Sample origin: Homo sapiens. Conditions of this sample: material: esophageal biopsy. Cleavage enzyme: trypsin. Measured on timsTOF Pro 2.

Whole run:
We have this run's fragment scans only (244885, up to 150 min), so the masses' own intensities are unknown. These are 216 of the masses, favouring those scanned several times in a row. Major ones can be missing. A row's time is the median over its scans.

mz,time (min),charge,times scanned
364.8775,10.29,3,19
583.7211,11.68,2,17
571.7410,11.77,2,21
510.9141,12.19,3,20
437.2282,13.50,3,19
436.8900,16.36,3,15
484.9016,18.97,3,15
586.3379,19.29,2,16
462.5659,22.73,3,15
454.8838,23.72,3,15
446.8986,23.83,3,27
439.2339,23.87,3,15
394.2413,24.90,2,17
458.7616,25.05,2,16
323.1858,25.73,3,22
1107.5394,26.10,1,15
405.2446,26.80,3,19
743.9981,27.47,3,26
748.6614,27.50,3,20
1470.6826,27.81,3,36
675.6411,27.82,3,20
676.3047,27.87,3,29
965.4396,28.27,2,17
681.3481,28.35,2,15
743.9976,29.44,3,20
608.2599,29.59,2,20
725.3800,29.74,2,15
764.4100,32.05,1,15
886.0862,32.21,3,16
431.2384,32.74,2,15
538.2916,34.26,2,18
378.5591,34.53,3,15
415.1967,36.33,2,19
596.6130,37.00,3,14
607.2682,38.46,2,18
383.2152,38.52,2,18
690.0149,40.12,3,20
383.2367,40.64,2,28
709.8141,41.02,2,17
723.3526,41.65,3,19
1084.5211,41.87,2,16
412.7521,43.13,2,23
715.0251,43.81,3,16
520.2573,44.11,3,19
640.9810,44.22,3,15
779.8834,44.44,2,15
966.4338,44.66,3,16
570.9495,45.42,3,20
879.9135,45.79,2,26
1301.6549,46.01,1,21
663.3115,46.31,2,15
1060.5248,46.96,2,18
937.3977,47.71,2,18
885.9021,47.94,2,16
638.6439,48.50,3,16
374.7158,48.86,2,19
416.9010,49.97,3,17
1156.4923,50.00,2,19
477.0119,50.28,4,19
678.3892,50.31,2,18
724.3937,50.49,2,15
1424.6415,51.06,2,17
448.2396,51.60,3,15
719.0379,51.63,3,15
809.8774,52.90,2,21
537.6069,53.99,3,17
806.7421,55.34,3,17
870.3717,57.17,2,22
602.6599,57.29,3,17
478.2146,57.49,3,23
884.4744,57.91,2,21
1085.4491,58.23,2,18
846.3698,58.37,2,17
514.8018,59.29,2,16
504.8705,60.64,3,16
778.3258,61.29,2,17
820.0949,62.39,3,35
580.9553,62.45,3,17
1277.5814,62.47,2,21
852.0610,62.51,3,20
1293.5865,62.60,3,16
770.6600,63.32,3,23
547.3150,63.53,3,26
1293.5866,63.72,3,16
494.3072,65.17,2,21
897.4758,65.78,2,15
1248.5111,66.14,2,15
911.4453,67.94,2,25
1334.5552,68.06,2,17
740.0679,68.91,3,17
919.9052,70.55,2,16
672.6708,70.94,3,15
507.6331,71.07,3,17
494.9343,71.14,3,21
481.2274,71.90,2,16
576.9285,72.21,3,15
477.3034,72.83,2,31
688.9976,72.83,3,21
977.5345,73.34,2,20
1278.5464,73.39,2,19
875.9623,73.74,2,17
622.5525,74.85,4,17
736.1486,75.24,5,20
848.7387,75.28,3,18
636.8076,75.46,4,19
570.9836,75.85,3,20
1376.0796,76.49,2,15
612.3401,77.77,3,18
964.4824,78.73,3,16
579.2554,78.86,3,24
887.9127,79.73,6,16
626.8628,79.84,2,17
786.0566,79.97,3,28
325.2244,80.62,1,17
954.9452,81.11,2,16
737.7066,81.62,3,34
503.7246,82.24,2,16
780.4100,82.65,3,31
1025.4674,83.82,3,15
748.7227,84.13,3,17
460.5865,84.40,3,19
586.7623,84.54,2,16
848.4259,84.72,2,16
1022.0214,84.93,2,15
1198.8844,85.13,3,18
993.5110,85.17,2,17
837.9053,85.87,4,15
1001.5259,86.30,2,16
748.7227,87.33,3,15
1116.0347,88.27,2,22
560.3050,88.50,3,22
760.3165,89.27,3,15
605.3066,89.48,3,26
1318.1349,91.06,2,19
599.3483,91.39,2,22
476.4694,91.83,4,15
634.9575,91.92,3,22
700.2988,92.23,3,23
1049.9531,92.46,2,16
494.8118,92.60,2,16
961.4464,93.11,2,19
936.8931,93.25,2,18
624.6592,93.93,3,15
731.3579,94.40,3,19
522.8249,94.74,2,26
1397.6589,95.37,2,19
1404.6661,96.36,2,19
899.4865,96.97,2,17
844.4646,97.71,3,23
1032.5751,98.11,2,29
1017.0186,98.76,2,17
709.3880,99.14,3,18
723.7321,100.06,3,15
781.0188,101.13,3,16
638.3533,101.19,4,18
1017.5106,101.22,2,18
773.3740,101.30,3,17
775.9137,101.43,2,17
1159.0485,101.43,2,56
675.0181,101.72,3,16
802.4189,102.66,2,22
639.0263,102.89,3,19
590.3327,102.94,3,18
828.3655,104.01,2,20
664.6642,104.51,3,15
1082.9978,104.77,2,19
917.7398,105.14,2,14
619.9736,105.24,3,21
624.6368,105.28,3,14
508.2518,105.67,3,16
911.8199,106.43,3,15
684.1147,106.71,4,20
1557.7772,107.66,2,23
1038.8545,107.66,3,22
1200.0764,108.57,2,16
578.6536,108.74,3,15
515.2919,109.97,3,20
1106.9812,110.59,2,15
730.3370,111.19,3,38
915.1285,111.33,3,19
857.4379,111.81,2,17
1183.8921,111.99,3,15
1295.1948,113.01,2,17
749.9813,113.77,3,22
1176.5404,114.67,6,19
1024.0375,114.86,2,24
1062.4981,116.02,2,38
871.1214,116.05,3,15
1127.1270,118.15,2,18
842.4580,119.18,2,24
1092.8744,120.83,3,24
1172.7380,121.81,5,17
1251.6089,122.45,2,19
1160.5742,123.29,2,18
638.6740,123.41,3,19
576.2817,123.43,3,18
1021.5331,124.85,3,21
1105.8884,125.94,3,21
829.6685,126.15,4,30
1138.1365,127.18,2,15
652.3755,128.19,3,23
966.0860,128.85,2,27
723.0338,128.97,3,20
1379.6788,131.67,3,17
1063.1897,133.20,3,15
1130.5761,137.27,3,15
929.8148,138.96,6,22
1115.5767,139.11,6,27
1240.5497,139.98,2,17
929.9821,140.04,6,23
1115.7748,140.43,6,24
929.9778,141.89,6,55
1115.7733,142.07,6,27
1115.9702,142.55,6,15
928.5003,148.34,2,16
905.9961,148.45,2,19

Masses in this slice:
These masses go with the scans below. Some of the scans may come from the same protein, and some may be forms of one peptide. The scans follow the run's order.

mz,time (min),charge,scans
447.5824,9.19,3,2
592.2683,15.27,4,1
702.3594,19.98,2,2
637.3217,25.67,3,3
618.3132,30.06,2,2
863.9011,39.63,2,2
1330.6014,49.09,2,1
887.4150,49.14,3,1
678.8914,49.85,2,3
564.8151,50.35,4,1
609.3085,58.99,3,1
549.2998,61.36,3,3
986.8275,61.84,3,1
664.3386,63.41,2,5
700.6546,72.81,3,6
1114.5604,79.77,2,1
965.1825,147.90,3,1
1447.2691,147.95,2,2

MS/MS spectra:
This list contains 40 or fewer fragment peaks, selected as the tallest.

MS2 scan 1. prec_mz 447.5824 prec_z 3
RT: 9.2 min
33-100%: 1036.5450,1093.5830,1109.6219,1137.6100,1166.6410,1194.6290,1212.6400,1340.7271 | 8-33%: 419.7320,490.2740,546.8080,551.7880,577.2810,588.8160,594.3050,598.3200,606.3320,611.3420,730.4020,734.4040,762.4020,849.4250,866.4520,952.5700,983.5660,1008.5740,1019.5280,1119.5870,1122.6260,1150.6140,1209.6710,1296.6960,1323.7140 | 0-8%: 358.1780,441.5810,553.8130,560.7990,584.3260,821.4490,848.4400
Top hit: NSRPRPASLGTGK
Confidence: 99%
Runners-up: none close
Source protein: Specifically androgen-regulated gene protein (SARG, Q9BW04)
Annotated peaks: 358.18 (b3) | 441.58 (parent-H2O^3) | 490.27 (b9^2) | 560.80 (b11-NH3^2) | 588.82 (b12-H2O^2) | 594.31 (b5-NH3) | 611.34 (b5) | 730.40 (y8) | 762.40 (b7-NH3) | 848.44 (b8-H2O) | 849.43 (b8-NH3) | 866.45 (b8) | 983.57 (y10) | 1019.53 (b10-NH3) | 1036.55 (b10) | 1119.59 (b11-H2O) | 1122.63 (y11-NH3) | 1137.61 (b11) | 1166.64 (a12) | 1194.63 (b12) | 1209.67 (y12-NH3) | 1340.73 (parent)

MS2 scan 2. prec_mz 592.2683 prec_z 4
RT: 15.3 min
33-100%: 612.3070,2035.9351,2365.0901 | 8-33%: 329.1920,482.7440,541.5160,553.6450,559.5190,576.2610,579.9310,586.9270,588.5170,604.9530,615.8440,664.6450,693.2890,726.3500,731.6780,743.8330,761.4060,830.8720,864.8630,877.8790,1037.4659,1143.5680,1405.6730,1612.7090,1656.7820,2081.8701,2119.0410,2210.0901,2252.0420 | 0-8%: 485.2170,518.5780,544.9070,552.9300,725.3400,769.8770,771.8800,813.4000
Top hit: S[+79.9663]QNFRKSTTQASSHNPGEPGR
Confidence: 25%
Runners-up: SQNFRKS[+79.9663]TTQASSHNPGEPGR [20%]; SQNFRKSTT[+79.9663]QASSHNPGEPGR [15%]; SQNFRKST[+79.9663]TQASSHNPGEPGR [10%]
The doubt is over which residue is modified.
Source protein: Specifically androgen-regulated gene protein (SARG, Q9BW04), if the peptide is right
Annotated peaks under the best match: 329.19 (y3) | 612.31 (y6) | 726.35 (y7) | 877.88 (b15^2) | 1037.47 (y10) | 1405.67 (b13-H3PO4) | 1656.78 (b15-H3PO4)

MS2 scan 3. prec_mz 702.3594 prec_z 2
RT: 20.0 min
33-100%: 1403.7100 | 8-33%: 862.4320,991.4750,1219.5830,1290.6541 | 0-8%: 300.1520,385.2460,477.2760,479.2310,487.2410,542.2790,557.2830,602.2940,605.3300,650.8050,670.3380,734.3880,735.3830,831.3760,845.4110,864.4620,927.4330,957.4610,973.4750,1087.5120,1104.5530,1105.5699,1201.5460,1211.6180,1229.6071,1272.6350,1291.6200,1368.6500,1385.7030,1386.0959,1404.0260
Top hit: LADLEQEQSSKR
Confidence: 99%
Runners-up: none close
Source protein: Specifically androgen-regulated gene protein (SARG, Q9BW04)
Annotated peaks: 300.15 (b3) | 477.28 (y4) | 487.24 (y8-H2O^2) | 542.28 (b5) | 605.33 (y5) | 670.34 (b6) | 734.39 (y6) | 845.41 (y7-NH3) | 862.43 (y7) | 927.43 (b8) | 973.48 (y8-H2O) | 991.48 (y8) | 1087.51 (y9-NH3) | 1104.55 (y9) | 1219.58 (y10) | 1229.61 (b11) | 1272.64 (y11-H2O) | 1403.71 (parent)

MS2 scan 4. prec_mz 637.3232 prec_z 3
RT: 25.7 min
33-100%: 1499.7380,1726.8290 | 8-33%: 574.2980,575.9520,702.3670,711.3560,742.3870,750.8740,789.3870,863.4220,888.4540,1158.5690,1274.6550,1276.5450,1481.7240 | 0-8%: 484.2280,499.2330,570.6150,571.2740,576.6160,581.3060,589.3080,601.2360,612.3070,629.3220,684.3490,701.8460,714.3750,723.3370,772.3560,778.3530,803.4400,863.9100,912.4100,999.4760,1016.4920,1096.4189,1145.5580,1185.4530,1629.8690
Top hit: LAPEPEKEQVSQSSQPR
Confidence: 99%
Runners-up: none close
Source protein: Specifically androgen-regulated gene protein (SARG, Q9BW04)
Annotated peaks: 574.30 (y5) | 575.95 (y15^3) | 684.35 (y6-H2O) | 701.85 (y12^2) | 772.36 (y7-NH3) | 789.39 (y7) | 863.42 (y15^2) | 888.45 (y8) | 999.48 (y9-NH3) | 1016.49 (y9) | 1145.56 (y10) | 1481.72 (y13-H2O) | 1499.74 (y13)

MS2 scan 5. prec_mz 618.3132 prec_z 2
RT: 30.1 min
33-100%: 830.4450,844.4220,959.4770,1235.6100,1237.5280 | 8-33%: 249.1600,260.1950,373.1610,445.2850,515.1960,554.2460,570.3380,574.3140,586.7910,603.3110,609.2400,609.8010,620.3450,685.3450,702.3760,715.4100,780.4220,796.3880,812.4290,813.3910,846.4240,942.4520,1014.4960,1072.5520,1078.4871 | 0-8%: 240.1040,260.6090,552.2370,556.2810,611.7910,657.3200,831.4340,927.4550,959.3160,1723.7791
Top hit: YLEQQEGQLK
Confidence: 99%
Runners-up: none close
Source protein: Involucrin (IVL, P07476)
Annotated peaks: 249.16 (a2) | 260.20 (y2) | 445.29 (y4) | 574.31 (y5) | 609.80 (parent-NH3^2) | 685.35 (y6-NH3) | 702.38 (y6) | 812.43 (y7-H2O) | 830.45 (y7) | 942.45 (y8-NH3) | 959.48 (y8) | 1072.55 (y9)

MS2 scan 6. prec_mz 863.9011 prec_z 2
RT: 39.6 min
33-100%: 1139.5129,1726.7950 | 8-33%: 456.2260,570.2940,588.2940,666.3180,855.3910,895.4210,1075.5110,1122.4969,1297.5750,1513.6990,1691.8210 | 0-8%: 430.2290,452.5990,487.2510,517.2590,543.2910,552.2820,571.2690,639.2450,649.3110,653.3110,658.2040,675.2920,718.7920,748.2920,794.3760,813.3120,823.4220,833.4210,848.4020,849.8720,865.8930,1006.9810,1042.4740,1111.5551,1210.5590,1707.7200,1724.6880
Top hit: TLTNSAPM[+15.9949]TQSFQER
Confidence: 95%
Runners-up: none close
Source protein: Endonuclease domain-containing 1 protein (ENDOD1, O94919)
Annotated peaks: 430.23 (b4) | 517.26 (b5) | 570.29 (b6-H2O) | 571.27 (b6-NH3) | 588.29 (b6) | 666.32 (y5) | 794.38 (y6) | 855.39 (parent-NH3^2) | 895.42 (y7) | 1042.47 (y8) | 1075.51 (y9-CH4SO) | 1122.50 (y9-NH3) | 1139.51 (y9) | 1210.56 (y10) | 1297.58 (y11) | 1726.80 (parent)

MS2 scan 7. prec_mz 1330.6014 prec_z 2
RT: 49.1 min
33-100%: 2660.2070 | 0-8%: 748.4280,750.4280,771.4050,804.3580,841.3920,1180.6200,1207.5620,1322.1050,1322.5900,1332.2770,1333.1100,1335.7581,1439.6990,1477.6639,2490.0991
Top hit: AVPETEDVQASVSDTAQQPSEEQSK
Confidence: 60%
Runners-up: none close
Source protein: AN1-type zinc finger protein 6 (ZFAND6, Q6FIF0), if the peptide is right
Annotated peaks: 804.36 (y7) | 841.39 (b8) | 1322.11 (parent-NH3^2) | 2490.10 (y23) | 2660.21 (parent)

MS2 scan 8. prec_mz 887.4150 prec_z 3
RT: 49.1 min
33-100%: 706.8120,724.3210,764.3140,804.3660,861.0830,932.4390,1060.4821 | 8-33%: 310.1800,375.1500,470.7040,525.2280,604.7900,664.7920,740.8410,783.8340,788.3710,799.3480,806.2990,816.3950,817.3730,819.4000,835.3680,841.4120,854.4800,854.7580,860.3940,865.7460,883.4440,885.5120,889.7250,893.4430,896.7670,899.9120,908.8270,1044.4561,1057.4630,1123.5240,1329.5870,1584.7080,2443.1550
Top hit: AVPETEDVQASVSDTAQQPSEEQSK
Confidence: 60%
Runners-up: none close
Source protein: AN1-type zinc finger protein 6 (ZFAND6, Q6FIF0), if the peptide is right
Annotated peaks: 375.15 (int SDTA) | 724.32 (b7-H2O) | 804.37 (y7) | 932.44 (y8) | 1060.48 (y9) | 1123.52 (y21-H2O^2) | 1329.59 (y12-H2O)

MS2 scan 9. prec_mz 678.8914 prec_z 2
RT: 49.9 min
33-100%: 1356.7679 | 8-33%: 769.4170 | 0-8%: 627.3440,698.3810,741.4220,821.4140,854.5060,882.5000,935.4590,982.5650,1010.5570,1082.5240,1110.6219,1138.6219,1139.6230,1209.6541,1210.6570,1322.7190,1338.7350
Top hit: unidentified
Several fragments fit a peptide of similar m/z: RVELEAALQQAK [z=2] - 627.34 (b5) | 698.38 (b6) | 769.42 (b7) | 882.50 (b8) | 1010.56 (b9) | 1138.62 (b10) | 1209.65 (b11)

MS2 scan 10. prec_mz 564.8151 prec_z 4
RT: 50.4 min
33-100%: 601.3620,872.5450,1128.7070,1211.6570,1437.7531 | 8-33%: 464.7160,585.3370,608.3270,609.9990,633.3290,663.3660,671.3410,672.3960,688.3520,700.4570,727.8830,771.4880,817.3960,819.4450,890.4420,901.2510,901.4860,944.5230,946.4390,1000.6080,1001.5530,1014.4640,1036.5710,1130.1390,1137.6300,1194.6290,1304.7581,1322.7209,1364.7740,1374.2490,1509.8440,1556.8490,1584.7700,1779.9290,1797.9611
Top hit: NSRPRPASLGTGKDFAGIQVGK
Confidence: 90%
Runners-up: none close
Source protein: Specifically androgen-regulated gene protein (SARG, Q9BW04)
Annotated peaks: 601.36 (y6) | 672.40 (y7) | 819.45 (b16-H2O^2) | 901.49 (y18^2) | 1036.57 (b10) | 1137.63 (b11) | 1194.63 (b12) | 1322.72 (b13) | 1437.75 (b14)

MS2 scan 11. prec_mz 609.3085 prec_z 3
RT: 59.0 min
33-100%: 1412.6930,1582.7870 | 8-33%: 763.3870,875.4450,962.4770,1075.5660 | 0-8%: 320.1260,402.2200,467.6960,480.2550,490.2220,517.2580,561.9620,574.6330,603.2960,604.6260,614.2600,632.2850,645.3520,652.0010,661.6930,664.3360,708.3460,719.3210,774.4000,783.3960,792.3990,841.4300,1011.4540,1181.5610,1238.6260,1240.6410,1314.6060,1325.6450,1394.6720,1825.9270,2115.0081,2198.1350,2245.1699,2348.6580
Top hit: SGVGLSSYLSTEKDASPK
Confidence: 99%
Runners-up: none close
Source protein: Specifically androgen-regulated gene protein (SARG, Q9BW04)
Annotated peaks: 517.26 (y5) | 603.30 (parent-H2O^3) | 645.35 (y6) | 763.39 (y14^2) | 774.40 (y7) | 783.40 (y15-NH3^2) | 841.43 (y16^2) | 875.45 (y8) | 962.48 (y9) | 1075.57 (y10) | 1181.56 (b12) | 1238.63 (y11) | 1325.65 (y12) | 1394.67 (y13-H2O) | 1412.69 (y13) | 1582.79 (b16)

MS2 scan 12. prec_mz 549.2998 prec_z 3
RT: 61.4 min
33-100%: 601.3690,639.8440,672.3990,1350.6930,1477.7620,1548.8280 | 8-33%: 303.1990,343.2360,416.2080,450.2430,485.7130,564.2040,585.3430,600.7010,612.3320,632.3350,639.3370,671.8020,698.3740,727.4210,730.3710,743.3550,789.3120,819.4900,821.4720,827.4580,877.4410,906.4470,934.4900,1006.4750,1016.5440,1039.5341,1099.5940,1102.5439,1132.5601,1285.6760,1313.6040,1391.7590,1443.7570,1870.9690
Top hit: PASLGTGKDFAGIQVGK
Confidence: 90%
Runners-up: none close
Source protein: Specifically androgen-regulated gene protein (SARG, Q9BW04)
Annotated peaks: 303.20 (y3) | 601.37 (y6) | 639.34 (y13^2) | 672.40 (y7) | 934.49 (y9) | 1102.54 (b12) | 1548.83 (y16)

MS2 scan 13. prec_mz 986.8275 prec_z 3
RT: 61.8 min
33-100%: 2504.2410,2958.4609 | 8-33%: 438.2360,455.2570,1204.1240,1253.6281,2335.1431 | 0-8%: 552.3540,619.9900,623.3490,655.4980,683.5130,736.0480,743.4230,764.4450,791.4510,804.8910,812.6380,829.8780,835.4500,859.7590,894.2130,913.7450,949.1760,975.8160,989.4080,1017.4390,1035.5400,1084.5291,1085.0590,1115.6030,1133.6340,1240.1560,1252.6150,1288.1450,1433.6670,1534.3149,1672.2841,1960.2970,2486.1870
Top hit: ALAQAPAPAPGPAQGPLPMKS[+79.9663]PAP[+15.9949]GNVAASK
Confidence: 15%
Runners-up: ALAQAPAPAPGPAQGPLPM[+15.9949]KS[+79.9663]PAPGNVAASK [15%]; ALAQAPAPAP[+15.9949]GPAQGPLPMKS[+79.9663]PAPGNVAASK [15%]; ALAQAPAPAPGPAQGPLPM[+15.9949]KSPAPGNVAAS[+79.9663]K [5%]
The doubt is over which residue is modified.
Source protein: Specifically androgen-regulated gene protein (SARG, Q9BW04), if the peptide is right
Annotated peaks under the best match: 438.24 (b5-NH3) | 455.26 (b5) | 623.35 (b7) | 791.45 (b9) | 1035.54 (y22-H3PO4^2) | 1084.53 (y22^2) | 1252.62 (y26^2) | 1288.15 (y27^2) | 1433.67 (y14-NH3) | 2486.19 (y26-H2O) | 2504.24 (y26)

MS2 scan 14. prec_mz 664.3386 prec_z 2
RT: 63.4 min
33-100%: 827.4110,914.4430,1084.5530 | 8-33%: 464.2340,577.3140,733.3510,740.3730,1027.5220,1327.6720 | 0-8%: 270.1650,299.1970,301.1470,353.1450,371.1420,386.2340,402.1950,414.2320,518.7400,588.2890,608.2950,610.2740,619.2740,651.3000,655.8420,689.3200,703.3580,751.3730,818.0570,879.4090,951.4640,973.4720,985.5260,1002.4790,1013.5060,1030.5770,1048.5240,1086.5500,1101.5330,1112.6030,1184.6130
Relative to scan 11, this peptide measures about 498.24 Da lighter. Moved by the same mass: scan 11's y9 to 464.23 (y4 here), y10 to 577.31 (y5 here), y11 to 740.37 (y6 here), y12 to 827.41 (y7 here), y13 to 914.44 (y8 here).
Top hit: SGVGLSSYLSTEK
Confidence: 99%
Runners-up: none close
Source protein: Specifically androgen-regulated gene protein (SARG, Q9BW04)
Annotated peaks: 301.15 (b4) | 386.23 (a5) | 414.23 (b5) | 464.23 (y4) | 577.31 (y5) | 588.29 (b7) | 733.35 (b8-H2O) | 740.37 (y6) | 751.37 (b8) | 827.41 (y7) | 914.44 (y8) | 951.46 (b10) | 1027.52 (y9) | 1084.55 (y10) | 1327.67 (parent)

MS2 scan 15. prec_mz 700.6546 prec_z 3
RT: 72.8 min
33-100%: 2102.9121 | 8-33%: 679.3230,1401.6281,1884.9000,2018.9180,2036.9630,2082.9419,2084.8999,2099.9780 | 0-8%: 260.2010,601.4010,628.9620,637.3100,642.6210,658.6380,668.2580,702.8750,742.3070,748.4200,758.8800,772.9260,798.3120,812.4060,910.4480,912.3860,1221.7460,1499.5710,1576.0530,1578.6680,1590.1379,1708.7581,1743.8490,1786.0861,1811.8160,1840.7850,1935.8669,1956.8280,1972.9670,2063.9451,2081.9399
Top hit: none found

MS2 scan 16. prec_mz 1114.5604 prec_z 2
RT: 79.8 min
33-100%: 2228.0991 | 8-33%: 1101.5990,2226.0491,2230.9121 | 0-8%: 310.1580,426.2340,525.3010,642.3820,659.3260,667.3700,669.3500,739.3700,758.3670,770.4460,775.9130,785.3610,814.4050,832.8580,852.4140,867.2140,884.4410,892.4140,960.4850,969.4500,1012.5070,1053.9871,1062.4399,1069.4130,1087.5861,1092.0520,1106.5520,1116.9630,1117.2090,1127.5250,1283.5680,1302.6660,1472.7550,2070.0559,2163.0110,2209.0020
Top hit: ASPVAVGSSGAGADPSFQPVLSAR
Confidence: 90%
Runners-up: none close
Source protein: Transcription factor Gibbin (AHDC1, Q5TGY3)
Annotated peaks: 426.23 (b5) | 525.30 (b6) | 642.38 (y6) | 669.35 (b8) | 770.45 (y7) | 852.41 (y18^2) | 884.44 (b11) | 1012.51 (b13) | 1101.60 (y10) | 1127.53 (b14) | 1472.76 (y15) | 2070.06 (y22)

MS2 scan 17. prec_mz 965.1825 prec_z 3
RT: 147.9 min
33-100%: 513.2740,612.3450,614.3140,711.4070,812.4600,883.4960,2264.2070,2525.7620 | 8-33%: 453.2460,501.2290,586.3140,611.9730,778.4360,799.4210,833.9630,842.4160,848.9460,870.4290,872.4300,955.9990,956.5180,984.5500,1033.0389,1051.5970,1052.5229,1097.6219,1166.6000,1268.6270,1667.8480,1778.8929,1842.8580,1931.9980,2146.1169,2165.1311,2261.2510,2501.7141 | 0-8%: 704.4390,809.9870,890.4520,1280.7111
Top hit: VGSAADIPINISETDLSLLTATVVPPSGR
Confidence: 90%
Runners-up: none close
Source protein: Filamin-A (FLNA, P21333)
Annotated peaks: 501.23 (b6) | 513.27 (y5) | 586.31 (a7) | 612.35 (y6) | 614.31 (b7) | 711.41 (y7) | 812.46 (y8) | 883.50 (y9) | 984.55 (y10) | 1051.60 (b11) | 1097.62 (y11) | 1280.71 (y13-NH3) | 1778.89 (b18-H2O) | 2165.13 (b22-H2O) | 2264.21 (b23-H2O)

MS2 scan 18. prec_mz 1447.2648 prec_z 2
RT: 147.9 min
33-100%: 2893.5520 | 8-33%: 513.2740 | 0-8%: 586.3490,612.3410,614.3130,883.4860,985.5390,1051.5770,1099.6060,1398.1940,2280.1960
The same neutral mass as scan 17, in a different charge state and at about the same time. Shared peaks include that scan's b7, b11, y5, y6 and y9.
Top hit: VGSAADIPINISETDLSLLTATVVPPSGR
Confidence: 60%
Runners-up: none close
Source protein: Filamin-A (FLNA, P21333), if the peptide is right
Annotated peaks: 513.27 (y5) | 612.34 (y6) | 614.31 (b7) | 883.49 (y9) | 1051.58 (b11) | 2280.20 (y22)

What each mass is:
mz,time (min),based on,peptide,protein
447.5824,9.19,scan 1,NSRPRPASLGTGK,SARG
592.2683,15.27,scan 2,S[+79.9663]QNFRKSTTQASSHNPGEPGR (only a guess),"SARG, if the peptide is right"
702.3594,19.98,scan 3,LADLEQEQSSKR,SARG
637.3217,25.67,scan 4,LAPEPEKEQVSQSSQPR,SARG
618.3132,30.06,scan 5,YLEQQEGQLK,IVL
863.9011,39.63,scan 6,TLTNSAPM[+15.9949]TQSFQER,ENDOD1
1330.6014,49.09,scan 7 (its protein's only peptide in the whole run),AVPETEDVQASVSDTAQQPSEEQSK (uncertain),"ZFAND6, if the peptide is right (rests on one peptide)"
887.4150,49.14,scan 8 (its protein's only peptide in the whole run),AVPETEDVQASVSDTAQQPSEEQSK (uncertain),"ZFAND6, if the peptide is right (rests on one peptide)"
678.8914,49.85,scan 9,no label,-
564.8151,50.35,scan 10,NSRPRPASLGTGKDFAGIQVGK,SARG
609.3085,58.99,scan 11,SGVGLSSYLSTEKDASPK,SARG
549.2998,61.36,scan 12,PASLGTGKDFAGIQVGK,SARG
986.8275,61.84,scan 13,ALAQAPAPAPGPAQGPLPMKS[+79.9663]PAP[+15.9949]GNVAASK (only a guess),"SARG, if the peptide is right"
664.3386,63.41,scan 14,SGVGLSSYLSTEK,SARG
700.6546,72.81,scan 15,no label,-
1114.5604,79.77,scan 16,ASPVAVGSSGAGADPSFQPVLSAR,AHDC1
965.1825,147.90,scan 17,VGSAADIPINISETDLSLLTATVVPPSGR,FLNA
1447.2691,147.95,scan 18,VGSAADIPINISETDLSLLTATVVPPSGR (uncertain),"FLNA, if the peptide is right"

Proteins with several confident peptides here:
- Scans 1, 3, 4, 10, 11, 12 and 14: 7 peptides of Specifically androgen-regulated gene protein (SARG, Q9BW04). These scans cover residues 164-180, 487-504 and 525-558 of its 601 residues. Scans 2 and 13 may belong here too.